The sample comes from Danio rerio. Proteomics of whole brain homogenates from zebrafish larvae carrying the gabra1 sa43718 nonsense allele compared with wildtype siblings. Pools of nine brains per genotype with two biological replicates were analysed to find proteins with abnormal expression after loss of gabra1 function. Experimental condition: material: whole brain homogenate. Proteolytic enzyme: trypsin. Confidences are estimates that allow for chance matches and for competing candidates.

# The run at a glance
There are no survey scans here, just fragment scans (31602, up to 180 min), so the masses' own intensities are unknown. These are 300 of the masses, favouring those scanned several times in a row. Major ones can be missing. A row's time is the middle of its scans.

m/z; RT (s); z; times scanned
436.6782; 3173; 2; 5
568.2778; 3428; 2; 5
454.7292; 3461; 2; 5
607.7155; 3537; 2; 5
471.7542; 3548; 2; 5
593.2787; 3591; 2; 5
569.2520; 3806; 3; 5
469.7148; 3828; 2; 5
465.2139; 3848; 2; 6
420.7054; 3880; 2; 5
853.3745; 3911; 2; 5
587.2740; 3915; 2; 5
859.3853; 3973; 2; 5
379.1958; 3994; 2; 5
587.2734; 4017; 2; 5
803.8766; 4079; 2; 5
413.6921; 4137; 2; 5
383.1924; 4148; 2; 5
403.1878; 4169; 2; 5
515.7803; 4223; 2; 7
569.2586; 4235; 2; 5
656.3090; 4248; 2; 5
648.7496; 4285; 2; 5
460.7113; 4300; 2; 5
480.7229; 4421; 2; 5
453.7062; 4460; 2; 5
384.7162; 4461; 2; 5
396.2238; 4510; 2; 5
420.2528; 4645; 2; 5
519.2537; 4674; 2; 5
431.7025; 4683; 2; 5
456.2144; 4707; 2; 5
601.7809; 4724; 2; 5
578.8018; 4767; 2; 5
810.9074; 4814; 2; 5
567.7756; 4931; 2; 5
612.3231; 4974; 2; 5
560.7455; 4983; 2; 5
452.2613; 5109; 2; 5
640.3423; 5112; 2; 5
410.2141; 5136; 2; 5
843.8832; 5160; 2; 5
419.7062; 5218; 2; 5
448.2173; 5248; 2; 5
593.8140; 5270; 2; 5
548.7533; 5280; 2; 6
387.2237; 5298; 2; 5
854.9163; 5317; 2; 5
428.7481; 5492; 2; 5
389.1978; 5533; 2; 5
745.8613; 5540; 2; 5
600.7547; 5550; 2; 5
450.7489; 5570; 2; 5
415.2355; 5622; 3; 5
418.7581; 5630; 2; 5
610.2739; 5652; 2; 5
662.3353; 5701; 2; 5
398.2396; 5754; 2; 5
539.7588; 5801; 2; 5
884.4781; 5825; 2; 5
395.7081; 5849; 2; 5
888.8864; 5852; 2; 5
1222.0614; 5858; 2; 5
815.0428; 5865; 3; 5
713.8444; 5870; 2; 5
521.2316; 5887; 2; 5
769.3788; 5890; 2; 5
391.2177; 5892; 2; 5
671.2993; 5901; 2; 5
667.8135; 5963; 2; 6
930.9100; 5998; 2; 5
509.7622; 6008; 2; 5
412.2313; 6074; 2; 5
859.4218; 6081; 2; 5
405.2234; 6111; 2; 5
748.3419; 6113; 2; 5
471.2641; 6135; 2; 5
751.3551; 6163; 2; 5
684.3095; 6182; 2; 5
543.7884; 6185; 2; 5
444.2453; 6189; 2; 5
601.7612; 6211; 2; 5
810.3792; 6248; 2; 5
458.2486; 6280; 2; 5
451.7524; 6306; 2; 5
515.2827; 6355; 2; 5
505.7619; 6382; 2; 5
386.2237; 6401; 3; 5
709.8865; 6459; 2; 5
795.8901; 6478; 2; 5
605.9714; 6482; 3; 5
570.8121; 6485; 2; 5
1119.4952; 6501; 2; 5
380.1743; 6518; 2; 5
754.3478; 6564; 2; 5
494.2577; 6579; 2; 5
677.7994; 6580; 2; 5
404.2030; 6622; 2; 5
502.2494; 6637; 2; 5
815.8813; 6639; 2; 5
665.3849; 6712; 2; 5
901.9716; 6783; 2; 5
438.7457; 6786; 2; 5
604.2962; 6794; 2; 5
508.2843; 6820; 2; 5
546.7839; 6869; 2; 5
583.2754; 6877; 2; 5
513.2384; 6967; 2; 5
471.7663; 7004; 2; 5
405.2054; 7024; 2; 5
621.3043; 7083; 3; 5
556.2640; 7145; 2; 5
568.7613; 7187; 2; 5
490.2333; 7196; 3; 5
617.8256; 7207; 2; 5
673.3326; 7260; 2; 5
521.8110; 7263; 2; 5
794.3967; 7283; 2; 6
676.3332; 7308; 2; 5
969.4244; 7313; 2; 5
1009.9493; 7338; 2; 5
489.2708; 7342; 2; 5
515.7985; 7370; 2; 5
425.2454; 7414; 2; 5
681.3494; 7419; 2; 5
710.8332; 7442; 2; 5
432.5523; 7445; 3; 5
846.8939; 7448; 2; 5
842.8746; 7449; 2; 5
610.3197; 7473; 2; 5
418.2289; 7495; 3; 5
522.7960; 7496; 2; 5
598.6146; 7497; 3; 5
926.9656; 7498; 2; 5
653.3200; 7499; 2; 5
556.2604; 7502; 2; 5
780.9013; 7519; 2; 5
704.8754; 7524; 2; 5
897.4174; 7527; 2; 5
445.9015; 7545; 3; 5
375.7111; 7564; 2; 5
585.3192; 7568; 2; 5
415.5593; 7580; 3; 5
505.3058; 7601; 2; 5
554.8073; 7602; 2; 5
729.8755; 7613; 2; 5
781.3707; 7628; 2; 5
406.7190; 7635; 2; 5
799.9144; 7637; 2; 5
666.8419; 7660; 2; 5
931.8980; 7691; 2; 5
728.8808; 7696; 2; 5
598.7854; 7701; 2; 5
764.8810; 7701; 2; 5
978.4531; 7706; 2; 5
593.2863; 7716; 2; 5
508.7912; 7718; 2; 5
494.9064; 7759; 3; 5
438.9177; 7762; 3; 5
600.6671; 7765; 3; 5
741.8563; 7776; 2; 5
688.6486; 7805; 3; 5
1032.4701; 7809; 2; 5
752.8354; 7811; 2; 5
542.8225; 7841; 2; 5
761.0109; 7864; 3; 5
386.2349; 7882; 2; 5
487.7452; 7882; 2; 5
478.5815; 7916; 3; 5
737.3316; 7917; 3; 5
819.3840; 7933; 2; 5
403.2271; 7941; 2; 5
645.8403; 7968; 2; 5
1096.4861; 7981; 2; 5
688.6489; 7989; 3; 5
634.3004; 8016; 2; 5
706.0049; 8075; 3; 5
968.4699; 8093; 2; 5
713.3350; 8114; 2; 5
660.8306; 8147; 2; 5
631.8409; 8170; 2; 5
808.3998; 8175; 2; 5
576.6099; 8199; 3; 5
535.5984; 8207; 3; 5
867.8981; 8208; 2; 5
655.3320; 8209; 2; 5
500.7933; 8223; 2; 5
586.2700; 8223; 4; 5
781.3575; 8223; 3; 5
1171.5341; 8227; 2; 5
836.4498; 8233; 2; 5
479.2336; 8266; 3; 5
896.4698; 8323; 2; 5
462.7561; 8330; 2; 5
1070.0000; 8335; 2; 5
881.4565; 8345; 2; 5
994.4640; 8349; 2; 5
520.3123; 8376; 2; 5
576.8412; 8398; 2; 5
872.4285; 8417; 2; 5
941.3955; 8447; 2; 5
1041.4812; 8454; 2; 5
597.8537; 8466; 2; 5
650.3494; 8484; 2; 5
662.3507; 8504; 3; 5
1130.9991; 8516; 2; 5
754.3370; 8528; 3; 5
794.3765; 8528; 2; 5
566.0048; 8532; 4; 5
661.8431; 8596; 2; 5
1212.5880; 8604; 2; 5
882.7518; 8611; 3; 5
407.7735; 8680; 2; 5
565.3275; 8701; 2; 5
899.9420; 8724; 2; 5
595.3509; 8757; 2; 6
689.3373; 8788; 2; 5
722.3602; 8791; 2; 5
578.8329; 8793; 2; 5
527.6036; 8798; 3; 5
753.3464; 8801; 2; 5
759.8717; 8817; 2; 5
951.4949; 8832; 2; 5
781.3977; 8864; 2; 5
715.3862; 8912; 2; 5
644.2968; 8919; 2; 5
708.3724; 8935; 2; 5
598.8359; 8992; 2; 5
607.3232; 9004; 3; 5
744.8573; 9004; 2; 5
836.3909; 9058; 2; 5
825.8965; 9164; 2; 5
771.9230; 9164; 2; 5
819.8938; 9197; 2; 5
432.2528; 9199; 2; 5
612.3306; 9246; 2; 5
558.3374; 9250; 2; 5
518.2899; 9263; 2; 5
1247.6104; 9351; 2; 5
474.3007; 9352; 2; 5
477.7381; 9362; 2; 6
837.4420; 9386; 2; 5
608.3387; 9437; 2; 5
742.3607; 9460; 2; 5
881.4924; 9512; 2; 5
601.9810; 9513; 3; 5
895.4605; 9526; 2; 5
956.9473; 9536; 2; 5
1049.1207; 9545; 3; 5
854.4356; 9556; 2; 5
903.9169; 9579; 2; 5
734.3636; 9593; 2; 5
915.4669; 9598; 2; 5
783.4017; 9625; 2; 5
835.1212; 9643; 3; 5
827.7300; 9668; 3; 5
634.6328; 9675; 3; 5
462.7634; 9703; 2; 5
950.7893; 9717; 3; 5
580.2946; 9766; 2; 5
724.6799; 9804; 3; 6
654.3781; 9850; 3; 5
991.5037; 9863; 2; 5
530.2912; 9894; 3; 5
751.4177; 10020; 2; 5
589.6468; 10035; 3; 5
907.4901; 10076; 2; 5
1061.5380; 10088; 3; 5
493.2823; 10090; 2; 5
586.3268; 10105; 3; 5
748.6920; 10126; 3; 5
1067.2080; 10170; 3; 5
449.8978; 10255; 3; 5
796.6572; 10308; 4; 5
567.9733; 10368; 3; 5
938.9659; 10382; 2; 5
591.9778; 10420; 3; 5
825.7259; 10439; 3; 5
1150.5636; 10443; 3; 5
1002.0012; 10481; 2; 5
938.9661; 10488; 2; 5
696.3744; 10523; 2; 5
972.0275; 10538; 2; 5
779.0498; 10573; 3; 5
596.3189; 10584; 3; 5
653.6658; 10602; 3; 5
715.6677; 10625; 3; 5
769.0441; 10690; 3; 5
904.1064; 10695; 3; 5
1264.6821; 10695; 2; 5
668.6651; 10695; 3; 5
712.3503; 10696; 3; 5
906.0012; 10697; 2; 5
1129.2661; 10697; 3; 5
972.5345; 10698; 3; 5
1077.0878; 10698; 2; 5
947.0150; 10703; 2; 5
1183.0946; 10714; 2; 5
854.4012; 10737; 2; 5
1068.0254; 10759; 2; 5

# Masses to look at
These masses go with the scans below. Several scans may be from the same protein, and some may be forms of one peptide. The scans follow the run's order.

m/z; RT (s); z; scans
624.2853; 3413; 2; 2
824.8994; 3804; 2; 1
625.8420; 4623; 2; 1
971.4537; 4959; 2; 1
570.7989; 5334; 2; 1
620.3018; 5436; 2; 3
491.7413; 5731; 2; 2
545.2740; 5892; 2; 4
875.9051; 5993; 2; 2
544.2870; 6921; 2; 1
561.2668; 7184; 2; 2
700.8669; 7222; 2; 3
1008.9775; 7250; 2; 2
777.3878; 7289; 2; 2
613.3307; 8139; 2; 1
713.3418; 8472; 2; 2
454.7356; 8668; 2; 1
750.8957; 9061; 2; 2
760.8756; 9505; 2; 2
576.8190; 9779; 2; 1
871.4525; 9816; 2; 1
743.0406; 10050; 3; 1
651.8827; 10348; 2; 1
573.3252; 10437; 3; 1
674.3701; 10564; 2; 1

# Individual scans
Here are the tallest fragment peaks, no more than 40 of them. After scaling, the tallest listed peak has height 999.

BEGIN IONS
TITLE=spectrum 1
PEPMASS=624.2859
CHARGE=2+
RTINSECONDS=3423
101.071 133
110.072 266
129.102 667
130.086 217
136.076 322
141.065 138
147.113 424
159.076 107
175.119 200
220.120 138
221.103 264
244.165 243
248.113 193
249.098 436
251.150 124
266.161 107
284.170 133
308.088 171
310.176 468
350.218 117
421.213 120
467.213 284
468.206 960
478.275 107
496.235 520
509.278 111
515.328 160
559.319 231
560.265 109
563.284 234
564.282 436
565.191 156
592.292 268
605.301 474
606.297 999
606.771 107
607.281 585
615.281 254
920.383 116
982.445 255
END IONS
Best match: QHSNDVQEYK (0.90)
From: NADH dehydrogenase [ubiquinone] 1 subunit C1, mitochondrial (ndufc1, A0A0R4IV80)
Ion assignments:
a1	101.071
Imm-H	110.072
y1-H2O	129.102
y1-NH3	130.086
Imm-Y	136.076
y1	147.113
b2-H2O	248.113
b2-NH3	249.098
y2	310.176
y3-H2O	421.213
y9²⁺	560.265
b5-NH3	565.191
precursor-H2O²⁺	615.281
b8-H2O	920.383
y8	982.445

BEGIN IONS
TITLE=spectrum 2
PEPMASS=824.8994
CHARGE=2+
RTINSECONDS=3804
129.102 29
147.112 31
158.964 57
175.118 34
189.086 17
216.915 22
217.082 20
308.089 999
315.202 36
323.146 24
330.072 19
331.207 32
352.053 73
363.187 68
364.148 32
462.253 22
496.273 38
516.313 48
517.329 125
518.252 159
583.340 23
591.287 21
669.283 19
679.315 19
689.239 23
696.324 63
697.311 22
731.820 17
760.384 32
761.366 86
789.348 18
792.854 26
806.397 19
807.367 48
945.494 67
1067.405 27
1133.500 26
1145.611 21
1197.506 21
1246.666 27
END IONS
Best match: SEGETTVADQSTKPAK (0.90)
From: Exosome complex component 10 (exosc10, F1Q5Q7)
Ion assignments:
y1-H2O	129.102
y1	147.112
a2	189.086
b2	217.082
y3	315.202
y9	945.494
y11	1145.611
y12	1246.666

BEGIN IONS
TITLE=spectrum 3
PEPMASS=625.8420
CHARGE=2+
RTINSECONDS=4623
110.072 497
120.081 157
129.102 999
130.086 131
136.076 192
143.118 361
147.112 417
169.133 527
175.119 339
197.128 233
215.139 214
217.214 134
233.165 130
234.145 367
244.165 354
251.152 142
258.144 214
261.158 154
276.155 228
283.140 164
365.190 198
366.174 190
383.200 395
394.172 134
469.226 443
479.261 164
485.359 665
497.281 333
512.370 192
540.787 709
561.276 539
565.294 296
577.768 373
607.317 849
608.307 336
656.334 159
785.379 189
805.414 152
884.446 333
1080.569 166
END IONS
Best match: GIPVVEHKDEK (0.99)
From: DNA topoisomerase 2 (top2b, Q1LUT2)
Ion assignments:
Imm-H	110.072
y1-H2O	129.102
y1-NH3	130.086
a2	143.118
y1	147.112
y2-H2O	258.144
y2	276.155
internal VEH	366.174
b9-H2O²⁺	479.261
y9²⁺	540.787
y5	656.334
y6	785.379
y7	884.446
y9	1080.569

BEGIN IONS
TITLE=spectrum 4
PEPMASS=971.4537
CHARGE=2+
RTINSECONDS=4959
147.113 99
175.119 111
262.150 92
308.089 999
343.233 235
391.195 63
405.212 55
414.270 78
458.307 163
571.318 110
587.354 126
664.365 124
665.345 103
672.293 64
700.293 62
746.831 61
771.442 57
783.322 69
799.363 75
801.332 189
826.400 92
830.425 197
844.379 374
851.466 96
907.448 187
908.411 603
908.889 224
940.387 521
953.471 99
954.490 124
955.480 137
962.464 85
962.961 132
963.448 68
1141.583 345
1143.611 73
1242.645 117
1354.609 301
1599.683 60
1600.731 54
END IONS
Best match: TEGSSTHTPASDTQQAPVK (0.90)
From: DNA repair protein XRCC1 isoform X1 (xrcc1, A0AC58HG74)
Ion assignments:
y1	147.113
y3	343.233
y4	414.270
a7	672.293
b7	700.293
y7	771.442
b8-H2O	783.322
b8	801.332
y9-H2O	955.480
y11	1141.583
b16	1599.683

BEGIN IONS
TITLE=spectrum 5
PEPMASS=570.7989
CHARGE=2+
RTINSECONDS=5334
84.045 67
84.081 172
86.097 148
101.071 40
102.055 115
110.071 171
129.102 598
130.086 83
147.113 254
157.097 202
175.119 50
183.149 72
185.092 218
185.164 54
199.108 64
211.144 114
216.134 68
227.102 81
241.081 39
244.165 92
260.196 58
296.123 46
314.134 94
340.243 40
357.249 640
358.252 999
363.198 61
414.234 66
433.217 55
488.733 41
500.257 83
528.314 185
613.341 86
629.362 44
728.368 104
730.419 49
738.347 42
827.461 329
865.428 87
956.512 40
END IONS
Best match: SPEPTTPQGVK (0.99)
From: Titin isoform X1 (ttn.2, A0AC58GHF7)
Ion assignments:
Imm-E-H2O	84.045
Imm-K-NH3	84.081
Imm-Q	101.071
Imm-E	102.055
y1-H2O	129.102
y1-NH3	130.086
y1	147.113
a2	157.097
b2	185.092
b3-H2O	296.123
b3	314.134
y8²⁺	414.234
y5	528.314
y6	629.362
y8	827.461
y9	956.512
Probable second peptide in the scan: SKEEQELHDIHSTR, 3+, precursor 570.28. Ions: y1 175.119, b2 216.134, y3 363.198, y4 500.257, y5 613.341, y6 728.368, y7 865.428

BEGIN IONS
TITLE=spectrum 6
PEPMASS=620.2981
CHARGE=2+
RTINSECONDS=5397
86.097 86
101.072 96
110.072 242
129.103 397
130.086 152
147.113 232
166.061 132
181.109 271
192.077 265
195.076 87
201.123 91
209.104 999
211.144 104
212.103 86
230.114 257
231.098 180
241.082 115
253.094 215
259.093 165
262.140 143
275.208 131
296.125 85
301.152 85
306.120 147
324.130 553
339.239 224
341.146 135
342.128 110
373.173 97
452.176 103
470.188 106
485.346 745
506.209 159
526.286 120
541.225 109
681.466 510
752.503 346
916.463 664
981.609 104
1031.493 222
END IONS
Best match: AHDPTVLDEDK (0.99)
From: Titin isoform X1 (ttn.2, A0AC58GHF7)
Ion assignments:
Imm-L/I	86.097
Imm-H	110.072
y1-H2O	129.103
y1-NH3	130.086
y1	147.113
a2	181.109
internal TV	201.123
b2	209.104
internal HD	253.094
y2	262.140
b3-H2O	306.120
b3	324.130
y3-H2O	373.173
y4	506.209
internal PTVLD	526.286
y8	916.463
y9	1031.493
Probable second peptide in the scan: EETQAPVPLKK, 2+, precursor 620.35. Ions: b2 259.093, y2 275.208, y4 485.346, y6 681.466, y7 752.503, y9 981.609

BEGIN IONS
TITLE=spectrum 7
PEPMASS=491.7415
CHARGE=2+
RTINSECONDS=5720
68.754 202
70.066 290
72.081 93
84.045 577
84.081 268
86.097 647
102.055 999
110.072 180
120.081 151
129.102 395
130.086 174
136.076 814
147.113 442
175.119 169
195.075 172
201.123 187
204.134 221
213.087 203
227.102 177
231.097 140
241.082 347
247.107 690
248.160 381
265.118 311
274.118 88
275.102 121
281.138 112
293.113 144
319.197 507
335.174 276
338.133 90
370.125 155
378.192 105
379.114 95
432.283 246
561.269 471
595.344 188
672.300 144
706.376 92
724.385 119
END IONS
Best match: EEEYLATK (0.99)
From: Titin isoform X1 (ttn.2, A0AC58GHF7)
Ion assignments:
Imm-E-H2O	84.045
Imm-K-NH3	84.081
Imm-L/I	86.097
a1	102.055
y1-H2O	129.102
y1-NH3	130.086
Imm-Y	136.076
y1	147.113
a2	231.097
b2-H2O	241.082
y2	248.160
internal EY-CO	265.118
internal EY-H2O	275.102
internal EY	293.113
y3	319.197
b3-H2O	370.125
y4	432.283
y5	595.344
y6-H2O	706.376
y6	724.385

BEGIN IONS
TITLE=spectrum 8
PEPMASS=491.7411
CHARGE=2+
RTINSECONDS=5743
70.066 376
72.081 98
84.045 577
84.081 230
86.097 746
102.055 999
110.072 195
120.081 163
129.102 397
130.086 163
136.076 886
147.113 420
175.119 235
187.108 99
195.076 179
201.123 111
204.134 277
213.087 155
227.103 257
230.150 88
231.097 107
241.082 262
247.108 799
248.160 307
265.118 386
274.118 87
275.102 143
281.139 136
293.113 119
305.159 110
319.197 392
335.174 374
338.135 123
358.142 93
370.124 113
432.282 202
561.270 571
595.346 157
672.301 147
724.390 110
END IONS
Same precursor as scan 7 and at about the same time. The peaks in common include that scan's y1, y2, y3, y4, y5 and y6.
Best match: EEEYLATK (0.99)
From: Titin isoform X1 (ttn.2, A0AC58GHF7)
Ion assignments:
Imm-E-H2O	84.045
Imm-K-NH3	84.081
Imm-L/I	86.097
a1	102.055
y1-H2O	129.102
y1-NH3	130.086
Imm-Y	136.076
y1	147.113
y2-H2O	230.150
a2	231.097
b2-H2O	241.082
y2	248.160
internal EY-CO	265.118
internal EY-H2O	275.102
internal EY	293.113
y3	319.197
b3-H2O	370.124
y4	432.282
y5	595.346
y6	724.390

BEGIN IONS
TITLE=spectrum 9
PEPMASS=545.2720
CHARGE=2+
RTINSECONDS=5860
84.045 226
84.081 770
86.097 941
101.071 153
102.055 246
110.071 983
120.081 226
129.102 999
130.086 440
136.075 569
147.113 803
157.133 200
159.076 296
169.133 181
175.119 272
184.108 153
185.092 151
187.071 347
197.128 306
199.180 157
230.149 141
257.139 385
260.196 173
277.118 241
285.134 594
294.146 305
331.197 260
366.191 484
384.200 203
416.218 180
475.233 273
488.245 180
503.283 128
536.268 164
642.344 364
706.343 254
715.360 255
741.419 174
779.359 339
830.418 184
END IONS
Best match: HFVPLSDM(+15.99)K (0.98)
From: Titin isoform X1 (ttn.2, A0AC58GHF7)
Ion assignments:
Imm-K-NH3	84.081
Imm-L/I	86.097
Imm-H	110.071
Imm-F	120.081
y1-H2O	129.102
y1-NH3	130.086
y1	147.113
internal VP-CO	169.133
internal VP	197.128
y2-CH4SO	230.149
a2	257.139
y2-NH3	277.118
b2	285.134
y2	294.146
b3-H2O	366.191
b3	384.200
precursor-H2O²⁺	536.268
y6-CH4SO	642.344
y6	706.343

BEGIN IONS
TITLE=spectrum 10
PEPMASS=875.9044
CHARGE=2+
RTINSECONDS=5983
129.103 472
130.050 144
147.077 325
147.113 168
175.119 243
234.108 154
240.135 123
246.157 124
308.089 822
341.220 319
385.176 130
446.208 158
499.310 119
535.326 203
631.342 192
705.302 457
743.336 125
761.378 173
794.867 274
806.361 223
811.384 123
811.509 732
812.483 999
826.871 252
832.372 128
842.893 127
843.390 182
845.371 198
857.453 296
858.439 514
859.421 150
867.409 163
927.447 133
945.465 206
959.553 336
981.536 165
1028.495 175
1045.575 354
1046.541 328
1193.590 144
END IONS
Best match: KEEEQTSITPTADSSQ (0.90)
From: Large ribosomal subunit protein mL64 isoform X2 (gadd45gip1, A0AC58J1F7)
Ion assignments:
y1-NH3	130.050
y1	147.077
y2	234.108
b2-H2O	240.135
y7	705.302
y8	806.361
b7	832.372
b8-H2O	927.447
b8	945.465
b9-H2O	1028.495

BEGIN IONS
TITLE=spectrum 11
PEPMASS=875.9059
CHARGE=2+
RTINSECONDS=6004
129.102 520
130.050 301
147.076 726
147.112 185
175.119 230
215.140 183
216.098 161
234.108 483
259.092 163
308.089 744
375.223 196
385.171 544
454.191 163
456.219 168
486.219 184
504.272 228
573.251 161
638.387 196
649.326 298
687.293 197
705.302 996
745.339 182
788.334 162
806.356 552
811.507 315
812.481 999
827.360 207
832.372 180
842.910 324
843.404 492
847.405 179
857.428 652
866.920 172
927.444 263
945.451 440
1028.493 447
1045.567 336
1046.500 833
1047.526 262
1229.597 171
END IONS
Same precursor as scan 10 and at about the same time. Recurring here: that scan's b7, b8, y1, y2, y7 and y8.
Best match: KEEEQTSITPTADSSQ (0.90)
From: Large ribosomal subunit protein mL64 isoform X2 (gadd45gip1, A0AC58J1F7)
Ion assignments:
y1-NH3	130.050
y1	147.076
internal IT	215.140
y2-H2O	216.098
y2	234.108
internal EE	259.092
internal PTAD	385.171
b12-H2O²⁺	649.326
y7-H2O	687.293
y7	705.302
b6	745.339
y8-H2O	788.334
y8	806.356
b7	832.372
b8-H2O	927.444
b8	945.451
b9-H2O	1028.493
b9	1046.500

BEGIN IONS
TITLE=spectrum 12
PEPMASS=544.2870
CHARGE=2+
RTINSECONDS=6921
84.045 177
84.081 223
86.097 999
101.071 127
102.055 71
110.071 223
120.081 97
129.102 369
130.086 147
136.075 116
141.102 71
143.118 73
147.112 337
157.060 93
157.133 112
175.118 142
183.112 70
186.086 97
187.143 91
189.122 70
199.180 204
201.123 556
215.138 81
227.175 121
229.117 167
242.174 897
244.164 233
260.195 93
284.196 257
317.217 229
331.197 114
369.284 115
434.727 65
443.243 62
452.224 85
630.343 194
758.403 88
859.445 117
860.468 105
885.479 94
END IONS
Best match: DLTQGEISPK (0.99)
From: Zona occludens protein 1 (tjp1a, A0A8M2BG85)
Ion assignments:
Imm-E-H2O	84.045
Imm-K-NH3	84.081
Imm-L/I	86.097
Imm-Q	101.071
Imm-E	102.055
y1-H2O	129.102
y1-NH3	130.086
y1	147.112
a2	201.123
b2	229.117
y2	244.164
y3	331.197
y6	630.343
y7	758.403
y8	859.445

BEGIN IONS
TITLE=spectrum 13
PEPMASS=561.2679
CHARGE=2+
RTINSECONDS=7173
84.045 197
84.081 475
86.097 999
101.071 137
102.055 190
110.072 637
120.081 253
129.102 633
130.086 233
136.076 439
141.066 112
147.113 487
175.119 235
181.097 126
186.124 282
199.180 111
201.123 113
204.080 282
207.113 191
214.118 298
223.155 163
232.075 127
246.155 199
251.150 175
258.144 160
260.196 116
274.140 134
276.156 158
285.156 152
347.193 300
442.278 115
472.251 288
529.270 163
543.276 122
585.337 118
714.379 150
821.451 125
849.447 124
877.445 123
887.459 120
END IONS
Best match: M(+15.99)PYEIPEAR (0.99)
From: Titin isoform X1 (ttn.2, A0AC58GHF7)
Ion assignments:
Imm-E-H2O	84.045
Imm-L/I	86.097
Imm-E	102.055
Imm-Y	136.076
y1	175.119
b2-CH4SO	181.097
y2	246.155
y4	472.251
precursor-CH4SO²⁺	529.270
y5	585.337
y6	714.379
y7	877.445

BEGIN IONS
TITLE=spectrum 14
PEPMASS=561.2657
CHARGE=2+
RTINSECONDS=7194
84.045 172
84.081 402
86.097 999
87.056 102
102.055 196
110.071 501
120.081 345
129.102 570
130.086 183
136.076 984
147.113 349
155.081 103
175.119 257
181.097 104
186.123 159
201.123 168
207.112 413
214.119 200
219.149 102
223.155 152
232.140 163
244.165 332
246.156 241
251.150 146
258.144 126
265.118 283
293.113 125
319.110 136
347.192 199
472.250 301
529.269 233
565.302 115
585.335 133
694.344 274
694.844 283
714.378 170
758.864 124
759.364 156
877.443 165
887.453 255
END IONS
The same precursor as scan 13 and at about the same time. The peaks in common include that scan's y1, y2, y4, y5, y6 and y7.
Best match: M(+15.99)PYEIPEAR (0.90)
From: Titin isoform X1 (ttn.2, A0AC58GHF7)
Ion assignments:
Imm-E-H2O	84.045
Imm-L/I	86.097
Imm-E	102.055
Imm-Y	136.076
y1	175.119
b2-CH4SO	181.097
y2	246.156
y4	472.250
precursor-CH4SO²⁺	529.269
y5	585.335
y6	714.378
y7	877.443

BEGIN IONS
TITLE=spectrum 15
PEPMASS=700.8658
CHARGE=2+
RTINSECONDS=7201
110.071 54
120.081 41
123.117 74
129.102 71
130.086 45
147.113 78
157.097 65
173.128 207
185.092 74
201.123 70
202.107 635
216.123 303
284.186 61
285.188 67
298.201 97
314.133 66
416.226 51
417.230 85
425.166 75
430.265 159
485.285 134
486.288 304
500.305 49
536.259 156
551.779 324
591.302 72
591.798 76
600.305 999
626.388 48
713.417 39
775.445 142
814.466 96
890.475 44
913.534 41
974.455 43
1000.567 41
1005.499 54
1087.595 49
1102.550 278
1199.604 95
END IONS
Best match: SPESSVTSPVPSVK (0.99)
From: Titin isoform X1 (ttn.2, A0AC58GHF7)
Ion assignments:
y1-H2O	129.102
y1-NH3	130.086
y1	147.113
a2	157.097
b2	185.092
b3	314.133
y4	430.265
y12-NH3²⁺	600.305
y6	626.388
y7	713.417
y8	814.466
y9	913.534
y10	1000.567
y11	1087.595
y12-NH3	1199.604

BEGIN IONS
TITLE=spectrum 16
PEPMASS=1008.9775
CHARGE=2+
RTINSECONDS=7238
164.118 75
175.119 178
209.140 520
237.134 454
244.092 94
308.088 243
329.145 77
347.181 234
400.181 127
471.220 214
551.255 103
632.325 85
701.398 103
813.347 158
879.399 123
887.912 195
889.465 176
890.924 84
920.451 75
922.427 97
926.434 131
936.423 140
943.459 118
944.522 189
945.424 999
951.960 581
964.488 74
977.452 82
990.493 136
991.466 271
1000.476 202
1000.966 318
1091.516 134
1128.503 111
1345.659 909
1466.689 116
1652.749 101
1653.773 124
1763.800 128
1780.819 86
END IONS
Best match: HVQGEFDISDKEDQEIK (0.99)
From: Titin isoform X1 (ttn.2, A0AC58GHF7)
Ion assignments:
a2	209.140
b2	237.134
b3-H2O	347.181
b5	551.255
y5	632.325
b7	813.347
b15²⁺	879.399
y7	889.465
y15²⁺	890.924
b8	926.434
precursor-NH3²⁺	1000.476
y9	1091.516
b10	1128.503
y12	1466.689
y14	1652.749
y15-NH3	1763.800
y15	1780.819

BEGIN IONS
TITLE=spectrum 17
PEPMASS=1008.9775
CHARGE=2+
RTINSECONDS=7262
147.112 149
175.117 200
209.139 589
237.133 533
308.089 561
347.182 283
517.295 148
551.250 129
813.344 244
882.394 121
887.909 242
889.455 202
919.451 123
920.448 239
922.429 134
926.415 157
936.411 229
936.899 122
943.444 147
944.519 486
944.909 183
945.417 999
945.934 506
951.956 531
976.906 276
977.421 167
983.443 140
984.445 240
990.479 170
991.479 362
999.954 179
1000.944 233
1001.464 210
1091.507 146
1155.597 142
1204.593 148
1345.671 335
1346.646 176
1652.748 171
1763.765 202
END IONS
Same precursor as scan 16 and at about the same time. The peaks in common include that scan's b2, b5, b7, b8, y7, y9 and y14.
Best match: HVQGEFDISDKEDQEIK (0.99)
From: Titin isoform X1 (ttn.2, A0AC58GHF7)
Ion assignments:
y1	147.112
a2	209.139
b2	237.133
b3-H2O	347.182
y4	517.295
b5	551.250
b7	813.344
y15-NH3²⁺	882.394
y7	889.455
b8	926.415
precursor-H2O²⁺	999.954
y9	1091.507
y10	1204.593
y14	1652.748
y15-NH3	1763.765

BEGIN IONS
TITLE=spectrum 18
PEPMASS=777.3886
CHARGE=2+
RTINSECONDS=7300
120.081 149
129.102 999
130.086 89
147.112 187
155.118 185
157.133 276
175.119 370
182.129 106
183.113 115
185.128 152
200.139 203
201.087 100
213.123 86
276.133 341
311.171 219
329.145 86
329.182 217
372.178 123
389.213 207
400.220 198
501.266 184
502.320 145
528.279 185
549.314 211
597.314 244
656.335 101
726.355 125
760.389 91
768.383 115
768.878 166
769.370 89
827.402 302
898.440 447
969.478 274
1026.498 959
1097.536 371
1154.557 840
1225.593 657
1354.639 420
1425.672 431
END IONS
Best match: KAEAGAGAATEFQFR (0.99)
From: Ribosomal protein S10 (rps10, Q7T1J9)
Ion assignments:
Imm-F	120.081
y1	175.119
b2-H2O	182.129
b2-NH3	183.113
b2	200.139
internal AE	201.087
internal FQ	276.133
b3-H2O	311.171
internal AEAG	329.145
b3	329.182
b4	400.220
b6	528.279
y4	597.314
b8	656.335
y5	726.355
precursor-H2O²⁺	768.383
precursor-NH3²⁺	768.878
y6	827.402
y7	898.440
y8	969.478
y9	1026.498
y10	1097.536
y11	1154.557
y12	1225.593
y13	1354.639
y14	1425.672

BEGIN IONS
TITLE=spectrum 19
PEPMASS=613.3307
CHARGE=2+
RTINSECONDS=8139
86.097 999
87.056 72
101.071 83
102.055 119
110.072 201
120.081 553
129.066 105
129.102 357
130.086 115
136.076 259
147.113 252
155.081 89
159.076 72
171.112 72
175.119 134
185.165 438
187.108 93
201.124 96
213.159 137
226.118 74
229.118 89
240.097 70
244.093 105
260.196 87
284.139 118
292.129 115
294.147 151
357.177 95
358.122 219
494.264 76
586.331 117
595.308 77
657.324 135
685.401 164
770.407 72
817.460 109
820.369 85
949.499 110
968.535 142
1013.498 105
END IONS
Best match: VLNELYTVM(+15.99)K (0.99)
From: SLIT-ROBO Rho GTPase-activating protein 2 (srgap2, B0S6J3)
Ion assignments:
Imm-L/I	86.097
Imm-N	87.056
Imm-E	102.055
y1-H2O	129.102
y1-NH3	130.086
Imm-Y	136.076
y1	147.113
a2	185.165
internal TV	201.124
b2	213.159
internal NE	244.093
y2	294.147
internal LNE	357.177
y4	494.264
y5	657.324
y6	770.407
y8-CH4SO	949.499
y8	1013.498

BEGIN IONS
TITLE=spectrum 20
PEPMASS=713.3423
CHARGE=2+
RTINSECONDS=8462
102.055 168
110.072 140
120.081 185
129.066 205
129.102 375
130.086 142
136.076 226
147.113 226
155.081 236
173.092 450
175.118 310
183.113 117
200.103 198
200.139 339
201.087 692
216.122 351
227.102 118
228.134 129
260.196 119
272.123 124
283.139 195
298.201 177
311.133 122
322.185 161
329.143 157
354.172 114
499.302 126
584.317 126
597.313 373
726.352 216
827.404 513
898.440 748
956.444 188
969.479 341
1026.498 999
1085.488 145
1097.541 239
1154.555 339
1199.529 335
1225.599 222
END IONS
Against scan 18, the neutral mass is about 128.09 Da lighter. The peaks in common include scan 18's y5, y6, y7, y8, y9, y10, y11 and y12. Shifted by that mass: scan 18's b3 to 201.087 (b2 here), b4 to 272.123 (b3 here).
Best match: AEAGAGAATEFQFR (0.99)
From: Ribosomal protein S10 (rps10, Q7T1J9)
Ion assignments:
Imm-E	102.055
Imm-F	120.081
internal AG	129.066
a2	173.092
y1	175.118
internal AGA	200.103
b2	201.087
b3	272.123
b4-H2O	311.133
y2	322.185
b4	329.143
y4	597.313
y5	726.352
y6	827.404
y7	898.440
y8	969.479
y9	1026.498
y10	1097.541
y11	1154.555
y12	1225.599

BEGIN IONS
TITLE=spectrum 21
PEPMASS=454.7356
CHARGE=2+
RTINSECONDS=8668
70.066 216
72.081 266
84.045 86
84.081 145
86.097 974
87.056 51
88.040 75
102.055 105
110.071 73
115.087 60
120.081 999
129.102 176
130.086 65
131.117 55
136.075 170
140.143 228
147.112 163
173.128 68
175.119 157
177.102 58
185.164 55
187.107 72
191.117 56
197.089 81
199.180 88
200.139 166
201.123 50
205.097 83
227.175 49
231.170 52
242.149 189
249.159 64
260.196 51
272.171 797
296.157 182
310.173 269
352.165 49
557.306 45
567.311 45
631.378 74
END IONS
Best match: FGFAVDPR (0.98)
From: Large ribosomal subunit protein mL64 isoform X2 (gadd45gip1, A0AC58J1F7)
Ion assignments:
Imm-P	70.066
Imm-V	72.081
Imm-D	88.040
Imm-F	120.081
y1	175.119
a2	177.102
b2	205.097
y2	272.171
b3	352.165
y5	557.306

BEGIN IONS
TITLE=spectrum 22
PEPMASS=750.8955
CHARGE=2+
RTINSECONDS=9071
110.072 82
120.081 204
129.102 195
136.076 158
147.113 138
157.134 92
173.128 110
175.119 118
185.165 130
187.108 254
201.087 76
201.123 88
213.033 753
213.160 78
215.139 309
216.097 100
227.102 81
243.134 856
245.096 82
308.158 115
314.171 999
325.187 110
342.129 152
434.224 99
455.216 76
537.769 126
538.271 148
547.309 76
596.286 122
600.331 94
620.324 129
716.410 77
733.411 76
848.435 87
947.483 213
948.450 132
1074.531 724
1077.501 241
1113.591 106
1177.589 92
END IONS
Best match: IEALPEDISVETGK (0.99)
From: Titin isoform X1 (ttn.2, A0AC58GHF7)
Ion assignments:
y1-H2O	129.102
y1	147.113
internal IS-CO	173.128
y2-NH3	187.108
internal EA	201.087
internal IS	201.123
a2	215.139
internal PE	227.102
b2	243.134
b3	314.171
internal PED	342.129
y4	434.224
internal LPED	455.216
y10²⁺	537.769
y10²⁺ iso1	538.271
y6	620.324
y7	733.411
y8	848.435
y10	1074.531

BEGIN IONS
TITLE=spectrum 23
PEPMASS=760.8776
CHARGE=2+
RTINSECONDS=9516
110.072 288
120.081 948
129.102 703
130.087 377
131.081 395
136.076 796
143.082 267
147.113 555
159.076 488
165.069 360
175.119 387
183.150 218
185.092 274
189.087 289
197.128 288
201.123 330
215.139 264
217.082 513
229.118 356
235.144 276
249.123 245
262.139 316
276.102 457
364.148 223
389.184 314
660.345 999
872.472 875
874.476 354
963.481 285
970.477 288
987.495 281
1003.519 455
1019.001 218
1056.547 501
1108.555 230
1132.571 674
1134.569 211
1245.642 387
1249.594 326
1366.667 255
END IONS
Best match: M(+15.99)QLEETLPSPFGR (0.99)
From: DNA topoisomerase 2 (top2b, Q1LUT2)
Ion assignments:
Imm-F	120.081
y1	175.119
b2	276.102
b3	389.184
y6	660.345
y8	874.476
y9	1003.519
y10	1132.571
y11	1245.642

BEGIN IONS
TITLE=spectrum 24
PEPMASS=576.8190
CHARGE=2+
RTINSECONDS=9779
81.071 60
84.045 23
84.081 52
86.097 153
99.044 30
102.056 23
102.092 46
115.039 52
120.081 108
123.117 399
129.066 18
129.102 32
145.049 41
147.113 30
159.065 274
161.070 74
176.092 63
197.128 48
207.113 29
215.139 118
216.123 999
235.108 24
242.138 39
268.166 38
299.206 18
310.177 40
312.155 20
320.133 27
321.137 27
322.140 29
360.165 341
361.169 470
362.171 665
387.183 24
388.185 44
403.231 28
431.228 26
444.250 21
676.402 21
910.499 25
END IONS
Best match: EISFVPGLYK (0.90)
From: DNA topoisomerase 2 (top2b, Q1LUT2)
Ion assignments:
Imm-E-H2O	84.045
Imm-K-NH3	84.081
Imm-L/I	86.097
a1	102.056
Imm-F	120.081
y1-H2O	129.102
y1	147.113
a2	215.139
y2	310.177
b3-H2O	312.155
y6	676.402
y8	910.499

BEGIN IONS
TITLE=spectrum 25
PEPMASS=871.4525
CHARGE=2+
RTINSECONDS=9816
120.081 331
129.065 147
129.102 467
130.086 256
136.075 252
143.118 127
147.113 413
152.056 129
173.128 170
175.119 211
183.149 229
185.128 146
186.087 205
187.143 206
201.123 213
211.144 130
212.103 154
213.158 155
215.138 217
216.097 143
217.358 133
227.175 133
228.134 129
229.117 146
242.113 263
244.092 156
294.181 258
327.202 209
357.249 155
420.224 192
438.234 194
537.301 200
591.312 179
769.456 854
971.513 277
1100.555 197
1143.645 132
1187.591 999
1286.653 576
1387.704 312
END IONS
Best match: SGPLTVSESDPIEAIAR (0.99)
From: SLIT-ROBO Rho GTPase-activating protein 2 (srgap2, B0S6J3)
Ion assignments:
internal TV-CO	173.128
y1	175.119
internal PL-CO	183.149
internal AI	185.128
internal LT-CO	187.143
internal TV	201.123
internal PL	211.144
internal LT	215.138
b3	242.113
b5-H2O	438.234
b6-H2O	537.301
y7	769.456
y9	971.513
y10	1100.555
y11	1187.591
y12	1286.653
y13	1387.704

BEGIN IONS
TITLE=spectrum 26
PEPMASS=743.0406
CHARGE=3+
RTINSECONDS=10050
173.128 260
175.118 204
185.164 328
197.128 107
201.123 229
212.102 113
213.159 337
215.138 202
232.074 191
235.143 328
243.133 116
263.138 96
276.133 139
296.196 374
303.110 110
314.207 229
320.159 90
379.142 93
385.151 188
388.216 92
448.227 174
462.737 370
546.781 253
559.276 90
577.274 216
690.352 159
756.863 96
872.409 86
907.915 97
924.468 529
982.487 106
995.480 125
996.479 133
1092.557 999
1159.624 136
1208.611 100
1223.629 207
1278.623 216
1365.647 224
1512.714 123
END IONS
Best match: VLTVAC(+57.02)AFSGEPAPHIEWSR (0.99)
From: Titin isoform X1 (ttn.2, A0AC58GHF7)
Ion assignments:
internal TV-CO	173.128
y1	175.118
a2	185.164
internal LT-H2O	197.128
internal TV	201.123
b2	213.159
internal LT	215.138
internal AC(+57.02)	232.074
internal IE	243.133
b3-H2O	296.196
internal AC(+57.02)A	303.110
b3	314.207
internal C(+57.02)AF	379.142
y3	448.227
y7²⁺	462.737
y9²⁺	546.781
y4	577.274
y5	690.352
y13²⁺	756.863
y16²⁺	907.915
y7	924.468
y9	1092.557
y11	1278.623
y12	1365.647
y13	1512.714

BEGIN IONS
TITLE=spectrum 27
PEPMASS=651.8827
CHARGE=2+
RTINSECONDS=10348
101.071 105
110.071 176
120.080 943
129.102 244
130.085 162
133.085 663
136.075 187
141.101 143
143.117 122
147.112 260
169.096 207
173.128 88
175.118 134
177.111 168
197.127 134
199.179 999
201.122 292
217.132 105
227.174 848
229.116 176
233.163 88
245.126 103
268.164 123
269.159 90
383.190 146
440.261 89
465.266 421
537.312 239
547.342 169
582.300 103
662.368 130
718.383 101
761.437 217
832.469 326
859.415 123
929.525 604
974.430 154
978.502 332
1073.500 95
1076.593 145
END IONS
Best match: LLFPAVDSSLLK (0.90)
From: DNA topoisomerase 2 (top2b, Q1LUT2)
Ion assignments:
Imm-F	120.080
y1-H2O	129.102
y1-NH3	130.085
internal PA-CO	141.101
y1	147.112
internal PA	169.096
internal SL-CO	173.128
a2	199.179
internal SL	201.122
internal FP-CO	217.132
b2	227.174
internal FP	245.126
internal PAV	268.164
internal PAVD	383.190
y9²⁺	465.266
y5	547.342
y6	662.368
y7	761.437
y8	832.469
y9	929.525
y10	1076.593

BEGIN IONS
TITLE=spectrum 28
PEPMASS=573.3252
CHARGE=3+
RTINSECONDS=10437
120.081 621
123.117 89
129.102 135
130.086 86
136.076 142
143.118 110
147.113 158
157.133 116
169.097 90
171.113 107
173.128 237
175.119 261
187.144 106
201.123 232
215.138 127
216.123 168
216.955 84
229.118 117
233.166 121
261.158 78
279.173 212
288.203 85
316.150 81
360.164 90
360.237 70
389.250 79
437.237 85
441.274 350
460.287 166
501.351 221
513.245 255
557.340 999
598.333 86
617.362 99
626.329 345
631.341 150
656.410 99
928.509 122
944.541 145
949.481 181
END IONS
Best match: DFLHLPPEIVPATLR (0.99)
From: Ribosomal protein S10 (rps10, Q7T1J9)
Ion assignments:
Imm-F	120.081
internal PA	169.097
y1	175.119
internal TL-CO	187.144
internal TL	215.138
internal FL-CO	233.166
internal FL	261.158
y5²⁺	279.173
y2	288.203
y3	389.250
internal LPPE	437.237
y4	460.287
b4	513.245
y5	557.340
a5	598.333
b5	626.329
y6	656.410
b8	949.481

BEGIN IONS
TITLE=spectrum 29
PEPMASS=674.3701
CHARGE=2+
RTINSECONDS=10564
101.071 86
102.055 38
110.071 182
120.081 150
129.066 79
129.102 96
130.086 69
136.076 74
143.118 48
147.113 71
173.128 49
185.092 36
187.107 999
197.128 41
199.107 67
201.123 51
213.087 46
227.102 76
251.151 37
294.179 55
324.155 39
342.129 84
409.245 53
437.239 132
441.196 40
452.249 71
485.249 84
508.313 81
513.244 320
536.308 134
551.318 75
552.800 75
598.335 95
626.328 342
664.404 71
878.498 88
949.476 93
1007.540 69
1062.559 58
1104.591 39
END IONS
Compared with scan 28, this peptide measures about 370.23 Da lighter. The peaks in common include that scan's b4, b5 and b8. Moved by the same mass: that scan's y5 to 187.107 (y2 here).
Best match: DFLHLPPEIVPA (0.80); else other (0.20)
From: Ribosomal protein S10 (rps10, Q7T1J9), if the peptide is right
Ion assignments:
Imm-E	102.055
Imm-H	110.071
Imm-F	120.081
y2	187.107
internal VP	197.128
internal PE-CO	199.107
internal PE	227.102
internal LH	251.151
internal PPE	324.155
internal LPPE	437.239
a4	485.249
b4	513.244
internal PPEIV	536.308
a5	598.335
b5	626.328
b8	949.476
b9	1062.559

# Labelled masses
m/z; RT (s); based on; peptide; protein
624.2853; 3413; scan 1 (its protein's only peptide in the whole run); QHSNDVQEYK; ndufc1 (rests on one peptide)
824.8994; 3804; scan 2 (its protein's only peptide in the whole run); SEGETTVADQSTKPAK; exosc10 (rests on one peptide)
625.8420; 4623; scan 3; GIPVVEHKDEK; top2b
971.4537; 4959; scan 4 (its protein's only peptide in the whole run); TEGSSTHTPASDTQQAPVK; xrcc1 (rests on one peptide)
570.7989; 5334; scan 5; SPEPTTPQGVK; ttn.2
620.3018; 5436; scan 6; AHDPTVLDEDK; ttn.2
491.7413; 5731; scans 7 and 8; EEEYLATK; ttn.2
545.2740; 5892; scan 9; HFVPLSDM(+15.99)K; ttn.2
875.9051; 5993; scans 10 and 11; KEEEQTSITPTADSSQ; gadd45gip1
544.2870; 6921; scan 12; DLTQGEISPK; tjp1a
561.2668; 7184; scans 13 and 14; M(+15.99)PYEIPEAR; ttn.2
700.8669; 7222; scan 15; SPESSVTSPVPSVK; ttn.2
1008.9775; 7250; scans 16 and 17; HVQGEFDISDKEDQEIK; ttn.2
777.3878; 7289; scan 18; KAEAGAGAATEFQFR; rps10
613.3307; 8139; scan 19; VLNELYTVM(+15.99)K; srgap2
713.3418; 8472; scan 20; AEAGAGAATEFQFR; rps10
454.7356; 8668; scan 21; FGFAVDPR; gadd45gip1
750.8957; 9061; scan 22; IEALPEDISVETGK; ttn.2
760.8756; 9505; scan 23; M(+15.99)QLEETLPSPFGR; top2b
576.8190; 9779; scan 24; EISFVPGLYK; top2b
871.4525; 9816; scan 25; SGPLTVSESDPIEAIAR; srgap2
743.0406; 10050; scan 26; VLTVAC(+57.02)AFSGEPAPHIEWSR; ttn.2
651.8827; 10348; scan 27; LLFPAVDSSLLK; top2b
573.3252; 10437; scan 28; DFLHLPPEIVPATLR; rps10
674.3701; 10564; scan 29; DFLHLPPEIVPA (uncertain); rps10, if the peptide is right

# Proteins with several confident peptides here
- Scans 3, 23, 24 and 27: 4 peptides of DNA topoisomerase 2 (top2b, Q1LUT2). These scans cover residues 94-103, 144-154, 836-847 and 1227-1239 of its 1618 residues.
- Scans 5, 6, 7, 8, 9, 13, 14, 15, 16, 17, 22 and 26: 9 peptides of Titin isoform X1 (ttn.2, A0AC58GHF7). These scans cover residues 30642-30658, 30669-30688, 30692-30700, 30796-30803, 31319-31332, 31427-31437 and 31727-31760 of its 31820 residues.
- Scans 10, 11 and 21: 2 peptides of Large ribosomal subunit protein mL64 isoform X2 (gadd45gip1, A0AC58J1F7). These scans cover residues 241-248 and 275-290 of its 290 residues.
- Scans 18, 20 and 28: 3 peptides of Ribosomal protein S10 (rps10, Q7T1J9). These scans cover residues 81-95 and 140-154 of its 166 residues. Scan 29 may belong here too.
- Scans 19 and 25: 2 peptides of SLIT-ROBO Rho GTPase-activating protein 2 (srgap2, B0S6J3). These scans cover residues 156-165 and 730-746 of its 1100 residues.